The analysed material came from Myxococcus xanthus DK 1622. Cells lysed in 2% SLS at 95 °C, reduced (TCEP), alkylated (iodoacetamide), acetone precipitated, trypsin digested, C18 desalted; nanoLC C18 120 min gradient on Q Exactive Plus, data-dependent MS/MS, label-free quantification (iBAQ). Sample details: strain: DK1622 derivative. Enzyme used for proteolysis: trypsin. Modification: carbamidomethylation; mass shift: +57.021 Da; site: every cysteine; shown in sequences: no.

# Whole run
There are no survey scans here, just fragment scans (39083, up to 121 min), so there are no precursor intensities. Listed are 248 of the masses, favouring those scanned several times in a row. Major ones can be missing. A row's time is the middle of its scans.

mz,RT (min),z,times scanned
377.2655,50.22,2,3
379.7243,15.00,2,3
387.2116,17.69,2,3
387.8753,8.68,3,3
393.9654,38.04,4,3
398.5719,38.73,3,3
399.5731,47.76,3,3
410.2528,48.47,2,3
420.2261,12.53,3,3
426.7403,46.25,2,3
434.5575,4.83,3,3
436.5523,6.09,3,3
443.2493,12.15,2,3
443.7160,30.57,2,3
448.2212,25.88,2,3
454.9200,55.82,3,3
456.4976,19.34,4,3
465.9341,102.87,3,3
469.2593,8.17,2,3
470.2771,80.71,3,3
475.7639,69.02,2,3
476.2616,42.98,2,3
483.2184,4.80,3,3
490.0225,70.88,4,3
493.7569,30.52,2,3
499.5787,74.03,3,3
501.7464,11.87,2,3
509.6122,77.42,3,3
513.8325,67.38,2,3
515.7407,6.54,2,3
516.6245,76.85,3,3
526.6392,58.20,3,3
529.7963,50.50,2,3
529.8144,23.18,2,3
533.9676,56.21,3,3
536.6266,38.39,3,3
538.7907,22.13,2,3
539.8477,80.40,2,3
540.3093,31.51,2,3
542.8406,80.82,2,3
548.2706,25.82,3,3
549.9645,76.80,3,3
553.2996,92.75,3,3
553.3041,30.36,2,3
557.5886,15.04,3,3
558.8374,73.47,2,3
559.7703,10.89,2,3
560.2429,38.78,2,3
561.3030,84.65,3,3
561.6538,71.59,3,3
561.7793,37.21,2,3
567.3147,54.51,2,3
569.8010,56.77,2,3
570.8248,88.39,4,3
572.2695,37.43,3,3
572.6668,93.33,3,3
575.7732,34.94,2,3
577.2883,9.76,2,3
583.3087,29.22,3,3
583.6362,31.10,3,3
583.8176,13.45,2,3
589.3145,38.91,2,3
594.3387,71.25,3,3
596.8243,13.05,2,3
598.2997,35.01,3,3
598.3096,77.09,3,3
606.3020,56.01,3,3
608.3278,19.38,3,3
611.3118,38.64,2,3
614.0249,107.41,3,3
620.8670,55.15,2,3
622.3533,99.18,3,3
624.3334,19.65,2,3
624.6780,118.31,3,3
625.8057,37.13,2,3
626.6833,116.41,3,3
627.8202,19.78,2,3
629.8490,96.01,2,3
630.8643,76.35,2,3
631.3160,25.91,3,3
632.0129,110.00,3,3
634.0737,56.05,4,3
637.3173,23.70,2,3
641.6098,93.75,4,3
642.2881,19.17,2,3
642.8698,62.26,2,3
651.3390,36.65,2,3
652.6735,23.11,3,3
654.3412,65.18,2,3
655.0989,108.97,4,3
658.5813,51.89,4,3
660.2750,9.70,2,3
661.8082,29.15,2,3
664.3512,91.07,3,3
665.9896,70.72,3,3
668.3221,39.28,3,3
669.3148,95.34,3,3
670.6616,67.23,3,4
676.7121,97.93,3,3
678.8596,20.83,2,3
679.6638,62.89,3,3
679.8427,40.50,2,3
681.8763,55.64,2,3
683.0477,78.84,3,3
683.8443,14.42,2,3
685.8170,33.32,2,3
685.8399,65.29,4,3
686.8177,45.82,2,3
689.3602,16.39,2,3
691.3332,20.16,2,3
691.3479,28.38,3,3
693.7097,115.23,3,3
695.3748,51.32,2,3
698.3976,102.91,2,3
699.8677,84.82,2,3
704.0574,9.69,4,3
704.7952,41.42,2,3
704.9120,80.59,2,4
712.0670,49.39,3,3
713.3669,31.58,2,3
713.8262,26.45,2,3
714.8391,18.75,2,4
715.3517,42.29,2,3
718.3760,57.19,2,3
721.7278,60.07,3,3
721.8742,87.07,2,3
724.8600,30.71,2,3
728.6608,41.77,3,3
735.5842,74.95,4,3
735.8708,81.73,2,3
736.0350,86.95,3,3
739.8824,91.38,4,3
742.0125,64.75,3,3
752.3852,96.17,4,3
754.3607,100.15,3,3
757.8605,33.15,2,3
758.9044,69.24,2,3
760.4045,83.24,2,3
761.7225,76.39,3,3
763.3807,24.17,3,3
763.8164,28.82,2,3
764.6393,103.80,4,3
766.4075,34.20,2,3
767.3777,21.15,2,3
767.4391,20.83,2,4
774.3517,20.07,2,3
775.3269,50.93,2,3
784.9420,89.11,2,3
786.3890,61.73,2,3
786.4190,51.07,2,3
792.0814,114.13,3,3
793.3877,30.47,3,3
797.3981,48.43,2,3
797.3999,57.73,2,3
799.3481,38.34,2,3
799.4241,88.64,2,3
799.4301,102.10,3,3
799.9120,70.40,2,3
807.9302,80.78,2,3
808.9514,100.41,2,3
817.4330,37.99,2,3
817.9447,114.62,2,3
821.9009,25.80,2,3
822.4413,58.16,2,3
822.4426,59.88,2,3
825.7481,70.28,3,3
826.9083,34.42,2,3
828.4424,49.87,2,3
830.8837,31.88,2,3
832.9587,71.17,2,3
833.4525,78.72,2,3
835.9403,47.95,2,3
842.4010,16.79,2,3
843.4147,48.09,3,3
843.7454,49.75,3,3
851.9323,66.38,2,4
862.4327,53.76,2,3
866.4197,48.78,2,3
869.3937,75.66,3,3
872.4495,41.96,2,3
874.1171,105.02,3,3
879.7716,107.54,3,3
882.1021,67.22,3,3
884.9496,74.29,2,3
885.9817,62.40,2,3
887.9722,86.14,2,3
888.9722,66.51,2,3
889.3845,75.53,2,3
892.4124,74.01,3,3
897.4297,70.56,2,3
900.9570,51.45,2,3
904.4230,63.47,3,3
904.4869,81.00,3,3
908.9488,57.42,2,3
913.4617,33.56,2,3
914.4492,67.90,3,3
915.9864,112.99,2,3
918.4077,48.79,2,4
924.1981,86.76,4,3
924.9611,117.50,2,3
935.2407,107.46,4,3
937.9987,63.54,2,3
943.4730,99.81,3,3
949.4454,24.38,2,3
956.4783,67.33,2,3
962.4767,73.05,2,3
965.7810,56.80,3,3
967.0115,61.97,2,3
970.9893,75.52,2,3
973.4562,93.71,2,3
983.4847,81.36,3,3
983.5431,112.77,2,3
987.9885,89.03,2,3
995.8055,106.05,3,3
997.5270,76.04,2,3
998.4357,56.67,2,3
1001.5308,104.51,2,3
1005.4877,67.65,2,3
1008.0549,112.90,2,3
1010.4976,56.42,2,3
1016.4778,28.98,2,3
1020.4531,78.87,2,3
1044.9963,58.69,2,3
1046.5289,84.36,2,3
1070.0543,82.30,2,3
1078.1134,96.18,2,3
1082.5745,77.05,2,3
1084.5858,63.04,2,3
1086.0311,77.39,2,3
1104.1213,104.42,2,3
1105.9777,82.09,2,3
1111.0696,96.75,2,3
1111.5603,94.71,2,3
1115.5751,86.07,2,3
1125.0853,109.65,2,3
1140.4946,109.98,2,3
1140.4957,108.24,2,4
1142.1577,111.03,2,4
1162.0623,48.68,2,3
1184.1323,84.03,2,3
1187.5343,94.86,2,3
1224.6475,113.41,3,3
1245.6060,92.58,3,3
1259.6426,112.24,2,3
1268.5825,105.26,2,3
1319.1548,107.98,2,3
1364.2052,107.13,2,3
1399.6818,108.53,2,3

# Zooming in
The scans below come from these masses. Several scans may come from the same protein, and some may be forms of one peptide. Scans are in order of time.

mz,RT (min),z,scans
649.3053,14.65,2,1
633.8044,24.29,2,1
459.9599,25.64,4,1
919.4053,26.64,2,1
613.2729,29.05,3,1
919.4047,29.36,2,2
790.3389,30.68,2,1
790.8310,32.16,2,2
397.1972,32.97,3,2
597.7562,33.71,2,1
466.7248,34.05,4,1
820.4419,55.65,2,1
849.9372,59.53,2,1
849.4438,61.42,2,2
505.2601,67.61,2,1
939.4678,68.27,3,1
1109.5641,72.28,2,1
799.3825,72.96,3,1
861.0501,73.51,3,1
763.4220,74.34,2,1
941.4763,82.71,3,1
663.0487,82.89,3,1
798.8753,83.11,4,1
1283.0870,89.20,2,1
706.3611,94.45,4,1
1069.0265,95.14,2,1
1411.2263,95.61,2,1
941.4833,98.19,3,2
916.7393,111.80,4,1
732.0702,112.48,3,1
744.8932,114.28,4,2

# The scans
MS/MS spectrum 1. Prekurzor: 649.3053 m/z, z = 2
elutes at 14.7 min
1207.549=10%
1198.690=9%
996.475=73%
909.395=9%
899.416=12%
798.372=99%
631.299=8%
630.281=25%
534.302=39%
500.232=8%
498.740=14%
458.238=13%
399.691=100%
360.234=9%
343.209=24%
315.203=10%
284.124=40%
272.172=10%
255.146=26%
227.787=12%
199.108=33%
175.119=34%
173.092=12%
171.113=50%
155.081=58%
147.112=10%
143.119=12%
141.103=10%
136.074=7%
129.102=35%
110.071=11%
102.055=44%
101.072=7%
Labelled peaks: 102.055 immonium E, 155.081 b2-H2O, 171.113 internal PT-CO, 173.092 b2, 175.119 y1, 199.108 internal PT, 255.146 y2-NH3, 272.172 y2, 284.124 b3-H2O, 343.209 y3, 399.691 y8++, 458.238 y4, 498.740 y10++, 500.232 b5, 630.281 y6, 798.372 y8, 899.416 y9, 996.475 y10
Proposed sequence: ATEPTPAGDDAPR, probability 0.85

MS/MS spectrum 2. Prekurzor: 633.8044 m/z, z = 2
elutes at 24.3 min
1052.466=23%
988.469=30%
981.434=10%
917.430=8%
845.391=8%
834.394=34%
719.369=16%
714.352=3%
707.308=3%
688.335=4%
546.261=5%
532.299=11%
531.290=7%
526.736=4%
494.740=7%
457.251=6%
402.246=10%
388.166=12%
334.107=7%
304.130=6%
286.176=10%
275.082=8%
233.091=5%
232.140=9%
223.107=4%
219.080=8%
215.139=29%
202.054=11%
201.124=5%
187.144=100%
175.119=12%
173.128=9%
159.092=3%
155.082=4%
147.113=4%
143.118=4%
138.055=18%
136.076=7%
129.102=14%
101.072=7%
Labelled peaks: 175.119 y1, 187.144 a2, 215.139 b2, 219.080 internal AM[+15.9949], 232.140 y2, 286.176 b3, 334.107 internal AM[+15.9949]D, 402.246 y4, 494.740 y10-CH4SO++, 526.736 y10++, 531.290 y5, 719.369 y7, 834.394 y8, 917.430 y9-CH4SO, 981.434 y9, 988.469 y10-CH4SO, 1052.466 y10
Proposed sequence: TIAM[+15.9949]DSTEGLGR, probability 0.99

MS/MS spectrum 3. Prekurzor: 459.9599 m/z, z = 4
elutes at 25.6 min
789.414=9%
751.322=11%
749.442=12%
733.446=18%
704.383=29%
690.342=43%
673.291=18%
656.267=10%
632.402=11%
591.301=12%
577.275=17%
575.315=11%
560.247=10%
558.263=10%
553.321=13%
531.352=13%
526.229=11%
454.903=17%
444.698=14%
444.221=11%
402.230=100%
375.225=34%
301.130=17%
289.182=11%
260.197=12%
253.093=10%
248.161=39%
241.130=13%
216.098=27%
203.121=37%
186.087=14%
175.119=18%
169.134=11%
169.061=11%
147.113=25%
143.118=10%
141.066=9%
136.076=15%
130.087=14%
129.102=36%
Labelled peaks: 129.102 y1-H2O, 130.087 y1-NH3, 136.076 immonium Y, 147.113 y1, 241.130 b2-NH3, 248.161 y2, 444.221 b4, 444.698 y7++, 526.229 y8++, 558.263 b5, 656.267 b6-NH3, 673.291 b6, 751.322 y6
Proposed sequence: TREGNDLYHEMQDTK, probability 0.99

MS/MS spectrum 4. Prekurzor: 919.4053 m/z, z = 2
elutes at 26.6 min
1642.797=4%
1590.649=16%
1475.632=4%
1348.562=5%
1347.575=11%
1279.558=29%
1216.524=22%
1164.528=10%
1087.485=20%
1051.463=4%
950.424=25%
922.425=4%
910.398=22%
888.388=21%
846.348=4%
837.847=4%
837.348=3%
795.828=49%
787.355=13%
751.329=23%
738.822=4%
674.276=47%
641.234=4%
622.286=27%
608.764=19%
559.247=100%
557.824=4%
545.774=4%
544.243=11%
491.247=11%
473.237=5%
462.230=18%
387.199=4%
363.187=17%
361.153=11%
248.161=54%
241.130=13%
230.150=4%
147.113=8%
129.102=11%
Against scan 3, the neutral mass is about 0.99 Da heavier. The peaks in common include scan 3's y1, y2 and y6. Moved by the same mass: scan 3's b5 to 559.247, b6 to 674.276.
Labelled peaks: 129.102 y1-H2O, 147.113 y1, 230.150 y2-H2O, 241.130 b2-NH3, 248.161 y2, 363.187 y3, 387.199 b3, 473.237 y4-H2O, 491.247 y4, 544.243 b9++, 559.247 b5, 608.764 b10++, 622.286 y5, 674.276 b6, 751.329 y6, 787.355 b7, 795.828 b13++, 837.348 b14-H2O++, 837.847 b14-NH3++, 846.348 b14++, 888.388 y7, 910.398 prec-H2O++, 922.425 a8, 950.424 b8, 1051.463 y8, 1087.485 b9, 1164.528 y9, 1216.524 b10, 1279.558 y10, 1347.575 b11, 1475.632 b12, 1590.649 b13
Proposed sequence: TREGN[+0.9840]DLYHEMQDTK, probability 0.99

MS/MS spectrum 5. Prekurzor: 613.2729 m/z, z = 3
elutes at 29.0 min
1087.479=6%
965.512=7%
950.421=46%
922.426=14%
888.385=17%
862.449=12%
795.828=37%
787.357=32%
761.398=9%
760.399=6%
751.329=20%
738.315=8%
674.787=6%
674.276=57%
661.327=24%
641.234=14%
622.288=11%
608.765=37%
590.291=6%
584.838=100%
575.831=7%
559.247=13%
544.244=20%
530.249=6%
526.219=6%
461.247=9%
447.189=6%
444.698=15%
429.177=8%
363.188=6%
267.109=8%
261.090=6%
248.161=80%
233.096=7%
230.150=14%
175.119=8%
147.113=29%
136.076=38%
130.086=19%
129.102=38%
Same neutral mass as scan 4, in a different charge state, but 2 min later. The peaks in common include that scan's b10++, b13++, y1, y2, y3, y5, y6 and y7.
Labelled peaks: 129.102 y1-H2O, 130.086 y1-NH3, 136.076 immonium Y, 147.113 y1, 230.150 y2-H2O, 233.096 internal EM-CO, 248.161 y2, 261.090 internal EM, 267.109 internal HE, 363.188 y3, 444.698 y7++, 544.244 b9++, 559.247 b5, 608.765 b10++, 622.288 y5, 674.276 b6, 738.315 b12++, 751.329 y6, 787.357 b7, 795.828 b13++, 888.385 y7, 922.426 a8, 950.421 b8, 1087.479 b9
Proposed sequence: TREGN[+0.9840]DLYHEMQDTK, probability 0.95

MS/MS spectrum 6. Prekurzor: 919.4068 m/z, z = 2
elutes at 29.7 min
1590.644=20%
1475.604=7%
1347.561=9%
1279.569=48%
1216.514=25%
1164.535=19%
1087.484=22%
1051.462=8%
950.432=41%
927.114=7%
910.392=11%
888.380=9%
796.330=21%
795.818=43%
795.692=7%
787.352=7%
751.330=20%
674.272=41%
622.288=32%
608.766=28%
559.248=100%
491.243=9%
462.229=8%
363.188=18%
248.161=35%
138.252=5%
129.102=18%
The same neutral mass as scan 5, at another charge. Shared peaks include scan 5's b9, b10++, b13++, y2, y3, y5, y6 and y7.
Labelled peaks: 129.102 y1-H2O, 248.161 y2, 363.188 y3, 491.243 y4, 559.248 b5, 608.766 b10++, 622.288 y5, 674.272 b6, 751.330 y6, 787.352 b7, 795.818 b13++, 888.380 y7, 910.392 prec-H2O++, 950.432 b8, 1051.462 y8, 1087.484 b9, 1164.535 y9, 1216.514 b10, 1279.569 y10, 1347.561 b11, 1475.604 b12, 1590.644 b13
Proposed sequence: TREGN[+0.9840]DLYHEMQDTK, probability 0.99

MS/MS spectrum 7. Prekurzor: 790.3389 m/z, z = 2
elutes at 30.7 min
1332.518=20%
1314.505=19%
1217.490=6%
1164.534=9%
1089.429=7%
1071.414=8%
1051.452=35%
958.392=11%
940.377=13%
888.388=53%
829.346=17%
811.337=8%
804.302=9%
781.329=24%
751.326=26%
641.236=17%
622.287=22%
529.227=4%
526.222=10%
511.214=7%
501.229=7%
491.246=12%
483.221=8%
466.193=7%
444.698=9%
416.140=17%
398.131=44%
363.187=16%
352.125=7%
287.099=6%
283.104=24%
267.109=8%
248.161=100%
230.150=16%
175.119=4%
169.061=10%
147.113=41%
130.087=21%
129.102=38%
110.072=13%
Compared with scan 3, this peptide measures about 257.15 Da lighter. Recurring here: scan 3's y1, y2, y6 and y7++. Shifted by that mass: scan 3's b6 to 416.140 (b4 here).
Labelled peaks: 110.072 immonium H, 129.102 y1-H2O, 130.087 y1-NH3, 147.113 y1, 169.061 b2-H2O, 230.150 y2-H2O, 248.161 y2, 267.109 internal HE, 283.104 b3-H2O, 287.099 internal GND, 363.187 y3, 398.131 b4-H2O, 416.140 b4, 444.698 y7++, 491.246 y4, 501.229 a5, 511.214 b5-H2O, 529.227 b5, 622.287 y5, 751.326 y6, 781.329 prec-H2O++, 811.337 b7-H2O, 829.346 b7, 888.388 y7, 940.377 b8-H2O, 958.392 b8, 1051.452 y8, 1071.414 b9-H2O, 1089.429 b9, 1164.534 y9, 1217.490 b10, 1314.505 b11-H2O, 1332.518 b11
Proposed sequence: EGNDLYHEMQDTK, probability 0.99

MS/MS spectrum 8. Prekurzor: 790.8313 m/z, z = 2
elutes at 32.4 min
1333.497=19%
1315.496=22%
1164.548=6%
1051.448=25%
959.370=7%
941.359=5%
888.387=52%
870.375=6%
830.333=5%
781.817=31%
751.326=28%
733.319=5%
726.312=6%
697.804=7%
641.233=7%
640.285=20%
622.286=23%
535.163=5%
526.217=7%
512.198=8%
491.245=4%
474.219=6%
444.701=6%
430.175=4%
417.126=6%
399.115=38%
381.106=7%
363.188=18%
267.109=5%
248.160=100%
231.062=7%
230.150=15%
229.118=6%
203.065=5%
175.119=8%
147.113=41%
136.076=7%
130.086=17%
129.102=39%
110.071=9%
Compared with scan 7, the neutral mass is about 0.98 Da heavier. Recurring here: scan 7's y3, y4, y5, y6, y7, y7++, y8 and y9. Moved by the same mass: scan 7's b4 to 417.126, b7 to 830.333, b8 to 959.370, b11 to 1333.497.
Labelled peaks: 110.071 immonium H, 129.102 y1-H2O, 130.086 y1-NH3, 136.076 immonium Y, 147.113 y1, 203.065 internal N[+0.9840]D-CO, 229.118 internal DL, 230.150 y2-H2O, 231.062 internal N[+0.9840]D, 248.160 y2, 267.109 internal HE, 363.188 y3, 399.115 b4-H2O, 417.126 b4, 430.175 internal YHE, 444.701 y7++, 474.219 y4-NH3, 491.245 y4, 512.198 b5-H2O, 622.286 y5, 640.285 y10++, 697.804 y11++, 726.312 y12++, 733.319 y6-H2O, 751.326 y6, 781.817 prec-H2O++, 830.333 b7, 870.375 y7-H2O, 888.387 y7, 941.359 b8-H2O, 959.370 b8, 1051.448 y8, 1164.548 y9, 1315.496 b11-H2O, 1333.497 b11
Proposed sequence: EGN[+0.9840]DLYHEMQDTK, probability 0.99

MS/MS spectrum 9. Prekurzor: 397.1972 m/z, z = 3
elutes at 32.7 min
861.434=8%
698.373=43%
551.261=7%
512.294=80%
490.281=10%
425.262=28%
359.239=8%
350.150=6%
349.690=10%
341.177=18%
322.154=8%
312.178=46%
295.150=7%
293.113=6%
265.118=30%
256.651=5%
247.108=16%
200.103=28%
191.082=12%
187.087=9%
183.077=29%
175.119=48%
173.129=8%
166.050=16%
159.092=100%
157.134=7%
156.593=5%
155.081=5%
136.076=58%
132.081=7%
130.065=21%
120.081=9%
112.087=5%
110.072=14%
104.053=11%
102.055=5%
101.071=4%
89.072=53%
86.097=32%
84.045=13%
Labelled peaks: 84.045 immonium E-H2O, 86.097 immonium L/I, 101.071 immonium Q, 102.055 immonium E, 110.072 immonium H, 112.087 immonium R-NH3, 136.076 immonium Y, 156.593 y2++, 159.092 immonium W, 175.119 y1, 183.077 b2-NH3, 200.103 b2, 256.651 y4++, 265.118 internal EY-CO, 293.113 internal EY, 295.150 y2-NH3, 312.178 y2, 322.154 internal YW-CO, 341.177 y5-NH3++, 349.690 y5++, 350.150 internal YW, 425.262 y3, 512.294 y4, 551.261 y8-NH3++, 698.373 y5, 861.434 y6
Proposed sequence: AQEYWSIHR, probability 0.99

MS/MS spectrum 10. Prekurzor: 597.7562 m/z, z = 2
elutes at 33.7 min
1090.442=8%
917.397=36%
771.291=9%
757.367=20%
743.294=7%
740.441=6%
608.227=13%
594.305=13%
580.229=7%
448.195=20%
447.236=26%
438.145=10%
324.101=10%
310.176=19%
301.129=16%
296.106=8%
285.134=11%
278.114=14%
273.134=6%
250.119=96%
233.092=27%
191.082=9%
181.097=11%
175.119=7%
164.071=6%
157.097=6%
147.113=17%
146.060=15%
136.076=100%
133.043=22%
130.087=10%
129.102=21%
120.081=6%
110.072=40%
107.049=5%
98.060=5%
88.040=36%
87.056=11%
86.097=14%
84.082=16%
Labelled peaks: 84.082 immonium K-NH3, 87.056 a1, 110.072 immonium H, 120.081 immonium F, 129.102 y1-H2O, 130.087 y1-NH3, 133.043 immonium C(cam), 136.076 immonium Y, 147.113 y1, 250.119 a2, 273.134 internal HY-CO, 278.114 b2, 285.134 internal FH, 296.106 internal YC-CO, 301.129 internal HY, 310.176 y2, 324.101 internal YC, 438.145 b3, 447.236 y3, 594.305 y4, 608.227 internal CYFH, 757.367 y5, 917.397 y6
Proposed sequence: NYCYFHYK, probability 0.99

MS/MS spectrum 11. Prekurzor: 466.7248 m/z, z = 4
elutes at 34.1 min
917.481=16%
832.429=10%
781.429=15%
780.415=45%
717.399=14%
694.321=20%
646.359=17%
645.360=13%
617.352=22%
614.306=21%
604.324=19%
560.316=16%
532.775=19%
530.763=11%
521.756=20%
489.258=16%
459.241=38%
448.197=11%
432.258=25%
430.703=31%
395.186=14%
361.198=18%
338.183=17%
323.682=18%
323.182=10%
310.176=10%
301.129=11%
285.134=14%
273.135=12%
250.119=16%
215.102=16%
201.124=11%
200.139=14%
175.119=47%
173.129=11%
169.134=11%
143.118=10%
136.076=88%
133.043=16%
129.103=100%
Labelled peaks: 133.043 immonium C(cam), 136.076 immonium Y, 175.119 y1, 200.139 b2, 273.135 internal HY-CO, 285.134 internal FH, 301.129 internal HY, 361.198 y2, 448.197 internal YFH, 459.241 y6++, 489.258 y3, 532.775 y7++, 614.306 y8++, 617.352 y4, 694.321 y9++, 780.415 y5, 917.481 y6
Proposed sequence: AKNYCYFHYKQWR, probability 0.99

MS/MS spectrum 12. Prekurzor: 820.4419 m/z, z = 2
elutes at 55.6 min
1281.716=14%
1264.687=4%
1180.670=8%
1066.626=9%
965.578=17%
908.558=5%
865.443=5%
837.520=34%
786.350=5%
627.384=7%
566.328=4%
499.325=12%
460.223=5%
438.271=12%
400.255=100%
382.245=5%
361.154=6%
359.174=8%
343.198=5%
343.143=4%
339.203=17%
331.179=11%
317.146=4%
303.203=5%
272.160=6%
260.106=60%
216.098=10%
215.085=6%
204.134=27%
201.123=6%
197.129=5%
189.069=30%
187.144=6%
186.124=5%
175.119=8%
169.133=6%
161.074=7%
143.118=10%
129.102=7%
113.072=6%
Labelled peaks: 129.102 y1-H2O, 161.074 a2, 169.133 internal VP-CO, 186.124 y2-H2O, 189.069 b2, 197.129 internal VP, 201.123 internal VT, 204.134 y2, 216.098 internal TN, 260.106 b3, 272.160 internal AVT, 303.203 y3, 317.146 internal TNT, 331.179 a4, 339.203 internal PIQ, 359.174 b4, 382.245 y4-H2O, 400.255 y4, 438.271 internal PIQV, 460.223 b5, 499.325 y5, 627.384 y6, 786.350 b9-NH3, 837.520 y8, 908.558 y9, 965.578 y10, 1066.626 y11, 1180.670 y12, 1264.687 y13-NH3, 1281.716 y13
Proposed sequence: GMAVTNTGAPIQVPVGK, probability 0.90

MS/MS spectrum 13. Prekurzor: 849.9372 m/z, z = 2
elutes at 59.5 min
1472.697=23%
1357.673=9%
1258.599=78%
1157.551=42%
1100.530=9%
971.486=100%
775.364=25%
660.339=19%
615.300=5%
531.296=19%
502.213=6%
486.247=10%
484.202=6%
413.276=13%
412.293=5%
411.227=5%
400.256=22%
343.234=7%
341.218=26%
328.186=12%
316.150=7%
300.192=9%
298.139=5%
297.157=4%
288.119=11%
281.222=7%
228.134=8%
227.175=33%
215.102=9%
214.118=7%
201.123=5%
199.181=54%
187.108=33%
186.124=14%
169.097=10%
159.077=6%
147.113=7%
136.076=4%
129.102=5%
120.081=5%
Labelled peaks: 129.102 y1-H2O, 147.113 y1, 159.077 internal TG, 187.108 internal N[+0.9840]V-CO, 199.181 a2, 201.123 internal VT, 215.102 internal N[+0.9840]V, 227.175 b2, 288.119 internal TGE, 298.139 internal N[+0.9840]VT-H2O, 316.150 internal N[+0.9840]VT, 328.186 internal LN[+0.9840]V, 343.234 y3, 400.256 y4, 486.247 y9++, 531.296 y5, 660.339 y6, 775.364 y7, 971.486 y9, 1100.530 y10, 1157.551 y11, 1258.599 y12, 1357.673 y13, 1472.697 y14
Proposed sequence: ILN[+0.9840]VTGEPVDEMGPVK, probability 0.50 or ILNVTGEPVDEMGPVK with an M+1 precursor, probability 0.35

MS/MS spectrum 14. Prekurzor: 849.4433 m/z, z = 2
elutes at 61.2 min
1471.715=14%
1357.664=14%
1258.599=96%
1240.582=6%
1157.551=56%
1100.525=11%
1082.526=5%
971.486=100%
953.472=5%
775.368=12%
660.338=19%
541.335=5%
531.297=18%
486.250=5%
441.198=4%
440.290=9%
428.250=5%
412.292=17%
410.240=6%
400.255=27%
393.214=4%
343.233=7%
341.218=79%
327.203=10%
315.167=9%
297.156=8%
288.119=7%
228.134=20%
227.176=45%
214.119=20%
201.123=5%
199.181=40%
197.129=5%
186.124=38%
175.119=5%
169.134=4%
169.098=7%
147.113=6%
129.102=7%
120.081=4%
Labelled peaks: 129.102 y1-H2O, 147.113 y1, 169.134 internal PV-CO, 186.124 internal NV-CO, 197.129 internal PV, 199.181 a2, 201.123 internal VT, 214.119 internal NV, 227.176 b2, 228.134 internal LN, 288.119 internal TGE, 297.156 internal NVT-H2O, 315.167 internal NVT, 327.203 internal LNV, 341.218 b3, 343.233 y3, 400.255 y4, 412.292 a4, 428.250 internal LNVT, 440.290 b4, 441.198 internal EPVD, 486.250 y9++, 531.297 y5, 541.335 b5, 660.338 y6, 775.368 y7, 953.472 y9-H2O, 971.486 y9, 1082.526 y10-H2O, 1100.525 y10, 1157.551 y11, 1240.582 y12-H2O, 1258.599 y12, 1357.664 y13, 1471.715 y14
Proposed sequence: ILNVTGEPVDEMGPVK, probability 0.99

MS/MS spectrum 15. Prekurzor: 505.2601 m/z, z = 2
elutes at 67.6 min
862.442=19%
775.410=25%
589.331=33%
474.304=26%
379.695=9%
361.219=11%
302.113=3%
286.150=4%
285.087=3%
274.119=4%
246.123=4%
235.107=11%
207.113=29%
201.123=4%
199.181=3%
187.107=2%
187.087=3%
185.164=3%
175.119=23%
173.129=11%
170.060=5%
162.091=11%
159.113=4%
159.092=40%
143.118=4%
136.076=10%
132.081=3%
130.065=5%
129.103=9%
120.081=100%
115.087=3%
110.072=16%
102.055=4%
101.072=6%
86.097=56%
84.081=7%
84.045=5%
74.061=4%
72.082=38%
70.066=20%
Labelled peaks: 72.082 immonium V, 86.097 immonium L/I, 120.081 immonium F, 159.092 immonium W, 159.113 internal SV-CO, 173.129 internal IS-CO, 175.119 y1, 187.107 internal SV, 201.123 internal IS, 207.113 a2, 235.107 b2, 246.123 internal SW-CO, 274.119 internal SW, 302.113 internal WD, 361.219 y3, 379.695 y6-NH3++, 474.304 y4, 589.331 y5, 775.410 y6, 862.442 y7
Proposed sequence: FSWDISVR, probability 0.99

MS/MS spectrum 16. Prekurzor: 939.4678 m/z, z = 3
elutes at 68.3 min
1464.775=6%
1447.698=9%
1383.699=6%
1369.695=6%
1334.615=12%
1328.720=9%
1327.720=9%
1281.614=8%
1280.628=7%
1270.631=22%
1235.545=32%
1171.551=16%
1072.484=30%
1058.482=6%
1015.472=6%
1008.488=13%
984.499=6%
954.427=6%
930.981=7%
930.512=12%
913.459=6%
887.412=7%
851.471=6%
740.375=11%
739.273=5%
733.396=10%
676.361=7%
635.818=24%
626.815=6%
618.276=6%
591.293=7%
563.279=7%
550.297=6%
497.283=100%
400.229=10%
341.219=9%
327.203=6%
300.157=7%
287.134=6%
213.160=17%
Labelled peaks: 213.160 b2, 287.134 internal ASQ, 341.219 b3, 400.229 y4, 497.283 y5, 618.276 y11++, 740.375 y7, 887.412 y8, 913.459 b8, 984.499 b9, 1008.488 y19-NH3++, 1015.472 y9, 1072.484 y10, 1171.551 y11-CH4SO, 1235.545 y11, 1270.631 b12, 1334.615 y12, 1369.695 b13, 1383.699 y13-CH4SO, 1447.698 y13, 1464.775 b14-H2O
Proposed sequence: VIQTDNLEASQAVLVYGQM[+15.9949]NEPPGAR, probability 0.99

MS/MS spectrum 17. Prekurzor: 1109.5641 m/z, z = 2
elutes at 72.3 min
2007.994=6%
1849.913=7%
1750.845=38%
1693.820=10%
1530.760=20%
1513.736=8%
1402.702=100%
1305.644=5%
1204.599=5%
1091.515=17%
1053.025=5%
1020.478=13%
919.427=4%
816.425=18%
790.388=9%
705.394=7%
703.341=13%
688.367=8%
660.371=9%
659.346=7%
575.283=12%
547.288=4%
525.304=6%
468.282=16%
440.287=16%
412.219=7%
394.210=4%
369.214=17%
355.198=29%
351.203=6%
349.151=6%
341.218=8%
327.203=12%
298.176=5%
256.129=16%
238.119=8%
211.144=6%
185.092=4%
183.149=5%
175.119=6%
Labelled peaks: 175.119 y1, 183.149 a2, 185.092 internal PS, 211.144 b2, 238.119 internal PSA-H2O, 256.129 internal PSA, 298.176 b3, 341.218 a4, 349.151 internal GYQ, 351.203 b4-H2O, 355.198 internal PSAV, 369.214 b4, 412.219 internal PSAVG, 440.287 a5, 468.282 b5, 525.304 b6, 575.283 internal PSAVGY, 659.346 y6, 660.371 a7, 688.367 b7, 790.388 y7, 816.425 b8, 919.427 y8, 1020.478 y9, 1053.025 y20++, 1091.515 y10, 1204.599 y11, 1305.644 y12, 1402.702 y13, 1513.736 y14-NH3, 1530.760 y14, 1693.820 y15, 1750.845 y16, 1849.913 y17, 2007.994 y19
Proposed sequence: IPSAVGYQPTLATEMGGLQER, probability 0.99

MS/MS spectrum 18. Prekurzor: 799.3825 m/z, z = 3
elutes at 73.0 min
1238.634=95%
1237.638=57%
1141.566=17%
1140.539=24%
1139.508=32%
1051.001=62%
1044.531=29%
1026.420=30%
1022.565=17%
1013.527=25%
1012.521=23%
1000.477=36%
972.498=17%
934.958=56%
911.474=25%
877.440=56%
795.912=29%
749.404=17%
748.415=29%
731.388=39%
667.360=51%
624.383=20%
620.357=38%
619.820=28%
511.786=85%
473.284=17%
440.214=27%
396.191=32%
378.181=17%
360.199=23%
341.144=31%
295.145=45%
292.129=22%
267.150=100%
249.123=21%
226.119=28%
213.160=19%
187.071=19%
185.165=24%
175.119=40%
Labelled peaks: 175.119 y1, 226.119 internal QP, 249.123 internal FT, 267.150 a2, 295.145 b2, 378.181 b3-H2O, 396.191 b3, 440.214 internal QPVD, 511.786 y8++, 667.360 y11++, 731.388 y12++, 795.912 y13++, 877.440 y14++, 934.958 y15++, 1000.477 y16++, 1022.565 y8, 1051.001 y17++
Proposed sequence: FFTMDYEQPVDHLRPWGTR with an M+1 precursor, probability 0.99

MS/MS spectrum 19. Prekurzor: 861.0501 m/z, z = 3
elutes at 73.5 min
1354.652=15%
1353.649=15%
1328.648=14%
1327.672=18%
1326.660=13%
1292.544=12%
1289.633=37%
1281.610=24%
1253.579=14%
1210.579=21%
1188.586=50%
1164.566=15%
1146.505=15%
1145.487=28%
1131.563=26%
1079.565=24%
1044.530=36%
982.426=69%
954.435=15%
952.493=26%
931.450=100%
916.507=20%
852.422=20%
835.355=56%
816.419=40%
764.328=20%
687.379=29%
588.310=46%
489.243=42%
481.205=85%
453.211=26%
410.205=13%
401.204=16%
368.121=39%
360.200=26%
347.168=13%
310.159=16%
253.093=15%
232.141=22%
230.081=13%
Labelled peaks: 253.093 b2, 360.200 y3, 368.121 b3, 453.211 a4, 481.205 b4, 489.243 y4, 588.310 y5, 687.379 y6, 764.328 b7, 816.419 y7, 835.355 b8, 931.450 y8, 954.435 a9, 982.426 b9, 1044.530 y9, 1131.563 y10, 1145.487 b10, 1188.586 y11, 1289.633 y12
Proposed sequence: HDDIPEGAFYM[+15.9949]TGSIDEVVENAR, probability 0.90

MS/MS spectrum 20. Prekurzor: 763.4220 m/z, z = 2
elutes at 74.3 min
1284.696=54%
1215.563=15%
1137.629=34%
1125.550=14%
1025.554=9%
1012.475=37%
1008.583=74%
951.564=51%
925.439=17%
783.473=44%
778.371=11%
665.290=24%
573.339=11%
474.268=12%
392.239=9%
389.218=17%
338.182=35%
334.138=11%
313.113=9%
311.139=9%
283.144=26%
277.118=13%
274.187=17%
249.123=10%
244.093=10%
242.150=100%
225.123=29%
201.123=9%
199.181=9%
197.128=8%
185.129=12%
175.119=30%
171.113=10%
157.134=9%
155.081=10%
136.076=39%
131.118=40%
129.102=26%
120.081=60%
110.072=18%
Labelled peaks: 120.081 immonium F, 155.081 internal GP, 171.113 internal VA, 175.119 y1, 225.123 b2-NH3, 242.150 b2, 249.123 internal FE-CO, 274.187 y2, 277.118 internal FE, 334.138 internal FEG, 389.218 b3, 392.239 y7++, 474.268 y4, 573.339 y5, 783.473 y7, 951.564 y9, 1008.583 y10, 1137.629 y11, 1284.696 y12
Proposed sequence: LQFEGPAPIVAEVR, probability 0.99
Likely also present: GDASALSFLPDDYR, 2+, precursor 763.86. Ions: 244.093 b3, 338.182 y2, 665.290 y5, 778.371 y6, 925.439 y7, 1012.475 y8

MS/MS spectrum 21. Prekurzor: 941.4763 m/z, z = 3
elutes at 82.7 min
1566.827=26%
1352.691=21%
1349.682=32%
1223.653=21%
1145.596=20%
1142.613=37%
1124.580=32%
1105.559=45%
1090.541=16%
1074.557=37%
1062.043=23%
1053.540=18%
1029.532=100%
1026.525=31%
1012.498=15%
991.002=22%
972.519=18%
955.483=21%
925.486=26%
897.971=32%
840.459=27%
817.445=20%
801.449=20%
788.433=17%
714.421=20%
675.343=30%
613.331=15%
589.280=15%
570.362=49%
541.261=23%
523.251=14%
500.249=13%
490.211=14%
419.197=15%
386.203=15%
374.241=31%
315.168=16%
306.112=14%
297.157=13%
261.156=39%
Labelled peaks: 297.157 b3-H2O, 315.168 b3, 386.203 b4, 500.249 b5, 613.331 b6, 675.343 y6, 788.433 y7, 840.459 y15++, 897.971 y16++, 925.486 y8, 955.483 y17++, 991.002 y18++, 1026.525 y19++, 1053.540 y9, 1062.043 y20++, 1074.557 b21++, 1105.559 y21++, 1124.580 y10, 1223.653 y11, 1352.691 y12, 1566.827 y14
Proposed sequence: VTNANLSAAADN[+0.9840]LTLEVAQHLGENTVR, probability 0.98

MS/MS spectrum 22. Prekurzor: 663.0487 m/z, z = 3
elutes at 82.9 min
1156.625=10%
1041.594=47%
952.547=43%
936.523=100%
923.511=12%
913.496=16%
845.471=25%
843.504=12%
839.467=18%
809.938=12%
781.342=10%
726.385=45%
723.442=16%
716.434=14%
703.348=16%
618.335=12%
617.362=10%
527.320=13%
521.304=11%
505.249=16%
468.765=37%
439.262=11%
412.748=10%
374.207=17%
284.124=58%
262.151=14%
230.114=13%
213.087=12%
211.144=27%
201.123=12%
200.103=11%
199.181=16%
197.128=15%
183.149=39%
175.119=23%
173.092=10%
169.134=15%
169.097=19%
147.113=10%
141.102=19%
Labelled peaks: 147.113 y1, 169.134 b3-H2O++, 173.092 internal TA, 183.149 internal PL-CO, 197.128 internal PV, 199.181 a2, 201.123 y2-NH3, 211.144 internal PL, 213.087 internal DP, 230.114 internal TAG, 374.207 internal PLY, 412.748 b8++, 439.262 b9-H2O++, 468.765 y8++, 505.249 internal PLYM, 527.320 b5, 618.335 internal PLYML, 723.442 b7, 726.385 y6, 839.467 y7, 936.523 y8, 952.547 b10
Proposed sequence: ILKGDPVTAGVPLYMLTAK, probability 0.90

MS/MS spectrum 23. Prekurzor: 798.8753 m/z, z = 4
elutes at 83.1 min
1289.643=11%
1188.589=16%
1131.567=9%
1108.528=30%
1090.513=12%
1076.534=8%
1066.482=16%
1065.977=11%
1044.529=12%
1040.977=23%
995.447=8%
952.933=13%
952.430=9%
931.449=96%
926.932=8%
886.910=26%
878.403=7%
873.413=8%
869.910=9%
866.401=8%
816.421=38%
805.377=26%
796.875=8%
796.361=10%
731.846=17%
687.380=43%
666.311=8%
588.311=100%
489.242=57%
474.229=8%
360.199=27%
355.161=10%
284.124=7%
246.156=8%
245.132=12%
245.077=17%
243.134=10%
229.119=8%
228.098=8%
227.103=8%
Compared with scan 19, the neutral mass is about 611.34 Da heavier. The peaks in common include that scan's y5, y6, y7, y8, y9, y10, y11 and y12.
Labelled peaks: 227.103 internal PE, 229.119 internal DI, 243.134 b2, 245.077 internal DE, 246.156 y2, 284.124 internal PEG, 355.161 internal PEGA, 360.199 y3, 489.242 y4, 588.311 y5, 687.380 y6, 731.846 b14++, 805.377 b15++, 816.421 y7, 878.403 b16-NH3++, 886.910 b16++, 931.449 y8, 952.430 b17++, 952.933 b17++ isotope, 995.447 b9, 1044.529 y9, 1065.977 b20-H2O++, 1066.482 b20-H2O++ isotope, 1090.513 b10-H2O, 1108.528 b10, 1131.567 y10, 1188.589 y11, 1289.643 y12
Proposed sequence: EIAEGKHDDIPEGAFYMTGSIDEVVENAR, probability 0.99

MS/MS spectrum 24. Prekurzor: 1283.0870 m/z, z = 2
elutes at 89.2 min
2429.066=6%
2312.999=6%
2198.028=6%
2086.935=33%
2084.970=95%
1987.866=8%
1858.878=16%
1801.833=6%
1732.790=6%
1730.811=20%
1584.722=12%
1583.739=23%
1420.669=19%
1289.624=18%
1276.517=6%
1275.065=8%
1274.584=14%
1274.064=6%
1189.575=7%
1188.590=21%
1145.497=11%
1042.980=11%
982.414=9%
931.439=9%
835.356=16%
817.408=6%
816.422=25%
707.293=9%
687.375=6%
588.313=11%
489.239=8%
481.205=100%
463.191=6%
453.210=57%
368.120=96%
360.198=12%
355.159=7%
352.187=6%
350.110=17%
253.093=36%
Relative to scan 19, the neutral mass is about 15.97 Da lighter. Shared peaks include scan 19's y3, y4, y5, y6, y7, y8, y11 and y12.
Labelled peaks: 253.093 b2, 350.110 b3-H2O, 355.159 internal PEGA, 360.198 y3, 368.120 b3, 453.210 a4, 463.191 b4-H2O, 481.205 b4, 489.239 y4, 588.313 y5, 687.375 y6, 707.293 b6, 816.422 y7, 835.356 b8, 931.439 y8, 982.414 b9, 1042.980 y19++, 1145.497 b10, 1188.590 y11, 1274.064 prec-H2O++, 1274.584 prec-NH3++, 1276.517 b11, 1289.624 y12, 1420.669 y13, 1583.739 y14, 1730.811 y15, 1801.833 y16, 1858.878 y17, 2084.970 y19, 2198.028 y20
Proposed sequence: HDDIPEGAFYMTGSIDEVVENAR, probability 0.99

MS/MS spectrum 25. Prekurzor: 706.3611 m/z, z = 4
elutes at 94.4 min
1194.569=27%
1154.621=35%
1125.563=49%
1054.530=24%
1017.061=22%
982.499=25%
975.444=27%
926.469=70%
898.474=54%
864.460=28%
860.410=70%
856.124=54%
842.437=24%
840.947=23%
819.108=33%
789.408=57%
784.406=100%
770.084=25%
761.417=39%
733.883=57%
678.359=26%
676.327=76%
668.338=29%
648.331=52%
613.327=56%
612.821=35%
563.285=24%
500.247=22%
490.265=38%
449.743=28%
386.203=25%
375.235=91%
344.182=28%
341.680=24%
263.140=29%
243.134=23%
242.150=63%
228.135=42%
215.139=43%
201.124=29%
The same neutral mass as scan 21, in a different charge state, but 12 min later. A modification may sit on another residue here, which would move the fragments between the two sites. The peaks in common include scan 21's b4, b5 and b6.
Labelled peaks: 201.124 b2, 215.139 internal LT, 228.135 internal NL, 243.134 internal LE, 344.182 internal TLE, 375.235 y3, 386.203 b4, 490.265 y4, 500.247 b5, 563.285 y10++, 612.821 y11++, 613.327 b6, 668.338 y12-H2O++, 676.327 y6, 733.883 y13++, 784.406 y14++, 789.408 y7, 840.947 y15++, 842.437 b9, 926.469 y8, 982.499 y18-NH3++, 1054.530 y9, 1125.563 y10
Proposed sequence: VTNANLSAAADNLTLEVAQHLGEN[+0.9840]TVR, probability 0.98

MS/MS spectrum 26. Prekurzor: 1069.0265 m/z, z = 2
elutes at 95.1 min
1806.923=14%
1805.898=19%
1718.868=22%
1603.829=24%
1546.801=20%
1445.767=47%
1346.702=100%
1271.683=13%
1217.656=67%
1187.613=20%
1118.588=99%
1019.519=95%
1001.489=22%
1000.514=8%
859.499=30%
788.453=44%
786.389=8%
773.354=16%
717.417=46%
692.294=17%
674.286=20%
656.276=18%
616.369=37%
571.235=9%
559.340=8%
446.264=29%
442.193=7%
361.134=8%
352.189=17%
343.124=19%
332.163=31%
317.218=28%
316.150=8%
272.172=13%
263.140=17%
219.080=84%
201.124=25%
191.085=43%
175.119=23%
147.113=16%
Labelled peaks: 147.113 y1, 191.085 a2, 201.124 internal LS, 219.080 b2, 316.150 internal LSD, 317.218 y3, 332.163 b3, 361.134 internal SDGT, 446.264 y4, 559.340 y5, 616.369 y6, 674.286 b7-H2O, 692.294 b7, 717.417 y7, 773.354 b8-H2O, 788.453 y8, 1019.519 y10, 1118.588 y11, 1217.656 y12, 1346.702 y13, 1445.767 y14, 1546.801 y15, 1603.829 y16, 1718.868 y17, 1805.898 y18
Proposed sequence: SMLSDGTVEVVCAATGLEGLK, probability 0.99

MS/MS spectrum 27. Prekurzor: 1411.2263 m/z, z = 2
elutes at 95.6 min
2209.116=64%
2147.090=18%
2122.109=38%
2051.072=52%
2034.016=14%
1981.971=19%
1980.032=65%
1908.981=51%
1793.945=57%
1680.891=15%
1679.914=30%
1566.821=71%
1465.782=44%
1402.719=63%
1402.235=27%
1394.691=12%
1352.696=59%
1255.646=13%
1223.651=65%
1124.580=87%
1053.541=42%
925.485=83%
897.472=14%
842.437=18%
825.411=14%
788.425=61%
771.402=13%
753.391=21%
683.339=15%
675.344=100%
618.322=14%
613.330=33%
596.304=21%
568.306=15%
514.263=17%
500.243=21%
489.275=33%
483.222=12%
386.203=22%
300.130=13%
Relative to scan 21, this peptide measures about 0.97 Da lighter. Recurring here: scan 21's y6, y7, y8, y9, y10, y11, y12 and y14. Moved by the same mass, divided by the ion's charge: scan 21's y16++ to 897.472.
Labelled peaks: 300.130 internal NAN, 386.203 b4, 483.222 b5-NH3, 489.275 y4, 500.243 b5, 596.304 b6-NH3, 613.330 b6, 618.322 y5, 675.344 y6, 683.339 b7-NH3, 753.391 b8-H2O, 771.402 b8, 788.425 y7, 825.411 b9-NH3, 842.437 b9, 897.472 y16++, 925.485 y8, 1053.541 y9, 1124.580 y10, 1223.651 y11, 1255.646 b13, 1352.696 y12, 1402.235 prec-H2O++, 1402.719 prec-NH3++, 1465.782 y13, 1566.821 y14, 1679.914 y15, 1793.945 y16, 1908.981 y17, 1980.032 y18, 2034.016 b20, 2051.072 y19, 2122.109 y20, 2147.090 b21, 2209.116 y21
Proposed sequence: VTNANLSAAADNLTLEVAQHLGENTVR, probability 0.99

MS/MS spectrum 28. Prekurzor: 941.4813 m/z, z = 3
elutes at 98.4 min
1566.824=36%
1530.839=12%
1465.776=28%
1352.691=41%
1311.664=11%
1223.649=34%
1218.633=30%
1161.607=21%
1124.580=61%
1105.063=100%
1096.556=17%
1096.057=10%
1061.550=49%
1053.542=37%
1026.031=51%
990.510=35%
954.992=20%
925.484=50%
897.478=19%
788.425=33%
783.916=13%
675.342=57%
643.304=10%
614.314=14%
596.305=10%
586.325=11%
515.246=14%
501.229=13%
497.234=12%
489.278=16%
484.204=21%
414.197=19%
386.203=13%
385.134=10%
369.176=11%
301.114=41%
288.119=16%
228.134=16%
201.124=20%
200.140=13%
The same precursor as scan 21, but 16 min later. A modification may sit on another residue here, which would move the fragments between the two sites. Recurring here: that scan's y6, y7, y8, y9, y10, y11, y12 and y14.
Labelled peaks: 200.140 internal NL-CO, 201.124 b2, 228.134 internal NL, 301.114 internal NAN[+0.9840], 369.176 b4-NH3, 386.203 b4, 414.197 internal NAN[+0.9840]L, 484.204 b5-NH3, 489.278 y4, 501.229 b5, 596.305 b6-H2O, 614.314 b6, 675.342 y6, 783.916 y14++, 788.425 y7, 897.478 y16++, 925.484 y8, 954.992 y17++, 990.510 y18++, 1026.031 y19++, 1053.542 y9, 1061.550 y20++, 1096.057 y21-H2O++, 1096.556 y21-NH3++, 1105.063 y21++, 1124.580 y10, 1161.607 y22++, 1223.649 y11, 1311.664 y25++, 1352.691 y12, 1465.776 y13, 1566.824 y14
Proposed sequence: VTNAN[+0.9840]LSAAADNLTLEVAQHLGENTVR, probability 0.50 or VTN[+0.9840]ANLSAAADNLTLEVAQHLGENTVR, probability 0.45

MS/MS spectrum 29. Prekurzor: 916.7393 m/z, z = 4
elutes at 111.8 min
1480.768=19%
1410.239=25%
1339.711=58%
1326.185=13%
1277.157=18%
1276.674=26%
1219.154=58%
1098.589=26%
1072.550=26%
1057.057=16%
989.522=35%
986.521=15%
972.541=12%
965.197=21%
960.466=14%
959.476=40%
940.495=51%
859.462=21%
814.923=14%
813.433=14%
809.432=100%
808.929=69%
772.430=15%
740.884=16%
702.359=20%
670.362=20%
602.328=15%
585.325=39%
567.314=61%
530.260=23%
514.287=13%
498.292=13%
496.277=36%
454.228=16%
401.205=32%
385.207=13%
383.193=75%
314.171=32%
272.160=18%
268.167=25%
Labelled peaks: 268.167 internal PAV, 272.160 b3, 314.171 internal IAE, 383.193 b4-H2O, 385.207 internal AELA, 401.205 b4, 496.277 b5-H2O, 514.287 b5, 567.314 b6-H2O, 585.325 b6, 670.362 y13++, 702.359 y6, 940.495 y27+++, 959.476 y9, 989.522 y28+++, 1072.550 y10, 1219.154 y23++, 1276.674 y24++, 1326.185 y25++, 1339.711 y13, 1410.239 y27++
Proposed sequence: SIAELAIFPAVDPLDSTSRILDPAVIGAEHYGVAR, probability 0.90

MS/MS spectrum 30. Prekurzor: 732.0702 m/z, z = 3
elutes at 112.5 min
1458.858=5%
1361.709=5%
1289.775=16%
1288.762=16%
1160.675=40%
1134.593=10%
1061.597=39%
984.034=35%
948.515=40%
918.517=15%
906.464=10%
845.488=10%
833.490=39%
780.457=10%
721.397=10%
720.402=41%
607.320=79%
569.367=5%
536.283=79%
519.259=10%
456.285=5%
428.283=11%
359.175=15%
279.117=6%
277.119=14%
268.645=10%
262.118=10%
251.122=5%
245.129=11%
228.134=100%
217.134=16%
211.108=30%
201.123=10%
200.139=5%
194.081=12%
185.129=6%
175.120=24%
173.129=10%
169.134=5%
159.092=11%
Labelled peaks: 175.120 y1, 185.129 internal LA, 200.139 a2, 211.108 b2-NH3, 228.134 b2, 251.122 internal MF-CO, 268.645 y4++, 277.119 internal FE, 279.117 internal MF, 359.175 b3, 456.285 internal KVID, 519.259 y4-NH3, 536.283 y4, 607.320 y5, 720.402 y6, 780.457 y14++, 833.490 y7, 918.517 y16++, 948.515 y8, 984.034 y17++, 1061.597 y9, 1160.675 y10, 1288.762 y11, 1289.775 y11 isotope, 1361.709 b12, 1458.858 y13
Proposed sequence: VQMFETGIKVIDLLAPYTR, probability 0.99

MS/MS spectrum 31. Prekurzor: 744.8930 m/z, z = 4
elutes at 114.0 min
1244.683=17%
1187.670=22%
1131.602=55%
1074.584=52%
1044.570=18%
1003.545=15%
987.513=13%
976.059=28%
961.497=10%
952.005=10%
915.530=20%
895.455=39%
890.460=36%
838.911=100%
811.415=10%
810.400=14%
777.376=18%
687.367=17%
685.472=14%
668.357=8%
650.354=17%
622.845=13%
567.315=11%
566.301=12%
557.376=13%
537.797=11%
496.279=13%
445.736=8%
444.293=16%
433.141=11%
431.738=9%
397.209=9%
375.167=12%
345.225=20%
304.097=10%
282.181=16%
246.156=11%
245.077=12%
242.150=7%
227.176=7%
Labelled peaks: 227.176 internal II, 242.150 internal LQ, 245.077 internal DE, 246.156 y2, 304.097 internal GMD, 345.225 y3, 433.141 internal GMDE, 444.293 y4, 445.736 b7++, 537.797 b9++, 557.376 y5, 566.301 y10++, 622.845 y11++, 685.472 y6, 687.367 y12++, 777.376 b6, 810.400 y14++, 838.911 y15++, 890.460 b7, 895.455 y16++, 915.530 y8, 952.005 y17++, 987.513 y18++, 1003.545 b8, 1044.570 y9, 1074.584 b9, 1131.602 y10, 1187.670 b10, 1244.683 y11
Proposed sequence: YKELQDIIAILGMDELSEDDKLVVAR, probability 0.99

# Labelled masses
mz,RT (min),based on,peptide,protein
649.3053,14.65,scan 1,ATEPTPAGDDAPR,-
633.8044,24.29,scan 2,TIAM[+15.9949]DSTEGLGR,atpD
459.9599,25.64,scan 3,TREGNDLYHEMQDTK,atpD
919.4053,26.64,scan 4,TREGN[+0.9840]DLYHEMQDTK,atpD
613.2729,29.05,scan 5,TREGN[+0.9840]DLYHEMQDTK,atpD
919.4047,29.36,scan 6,TREGN[+0.9840]DLYHEMQDTK,atpD
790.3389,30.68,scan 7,EGNDLYHEMQDTK,atpD
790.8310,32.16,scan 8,EGN[+0.9840]DLYHEMQDTK,atpD
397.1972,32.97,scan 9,AQEYWSIHR,atpD
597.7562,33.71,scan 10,NYCYFHYK,Vegetative protein (Q1DAL1)
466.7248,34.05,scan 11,AKNYCYFHYKQWR,Vegetative protein (Q1DAL1)
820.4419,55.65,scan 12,GMAVTNTGAPIQVPVGK,atpD
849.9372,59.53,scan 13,ILN[+0.9840]VTGEPVDEMGPVK (uncertain),atpD
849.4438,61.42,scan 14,ILNVTGEPVDEMGPVK,atpD
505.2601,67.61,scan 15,FSWDISVR,Alpha-amylase (Q1D1E9)
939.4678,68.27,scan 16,VIQTDNLEASQAVLVYGQM[+15.9949]NEPPGAR,atpD
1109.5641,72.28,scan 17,IPSAVGYQPTLATEMGGLQER,atpD
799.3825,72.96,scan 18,FFTMDYEQPVDHLRPWGTR with an M+1 precursor,Lipoprotein (Q1CXP7)
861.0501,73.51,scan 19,HDDIPEGAFYM[+15.9949]TGSIDEVVENAR,atpD
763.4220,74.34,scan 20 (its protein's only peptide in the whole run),LQFEGPAPIVAEVR,Uncharacterized protein (Q1D3W5) (rests on one peptide)
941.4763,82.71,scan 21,VTNANLSAAADN[+0.9840]LTLEVAQHLGENTVR,atpD
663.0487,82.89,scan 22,ILKGDPVTAGVPLYMLTAK,Response regulator (Q1D0M9)
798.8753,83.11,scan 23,EIAEGKHDDIPEGAFYMTGSIDEVVENAR,atpD
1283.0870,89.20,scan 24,HDDIPEGAFYMTGSIDEVVENAR,atpD
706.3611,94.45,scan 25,VTNANLSAAADNLTLEVAQHLGEN[+0.9840]TVR,atpD
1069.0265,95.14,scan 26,SMLSDGTVEVVCAATGLEGLK,Response regulator (Q1D0M9)
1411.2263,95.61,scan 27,VTNANLSAAADNLTLEVAQHLGENTVR,atpD
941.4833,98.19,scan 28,VTNAN[+0.9840]LSAAADNLTLEVAQHLGENTVR (site uncertain),atpD
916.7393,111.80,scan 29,SIAELAIFPAVDPLDSTSRILDPAVIGAEHYGVAR,atpD
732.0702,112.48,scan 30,VQMFETGIKVIDLLAPYTR,atpD
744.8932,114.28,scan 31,YKELQDIIAILGMDELSEDDKLVVAR,atpD

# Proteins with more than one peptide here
- Scans 2, 3, 4, 5, 6, 7, 8, 9, 12, 13, 14, 16, 17, 19, 21, 23, 24, 25, 27, 28, 29, 30 and 31: 14 peptides of ATP synthase subunit beta (atpD, Q1CX36). These scans cover residues 37-92, 98-122, 134-152, 194-234, 280-300, 343-377, 386-411 and 448-476 of its 481 residues.
- Scans 10 and 11: 2 peptides of Vegetative protein (MXAN_2083, Q1DAL1). These scans cover residues 70-82 of its 122 residues.
- Scans 22 and 26: 2 peptides of Response regulator (MXAN_5656, Q1D0M9). These scans cover residues 26-46 and 73-91 of its 133 residues.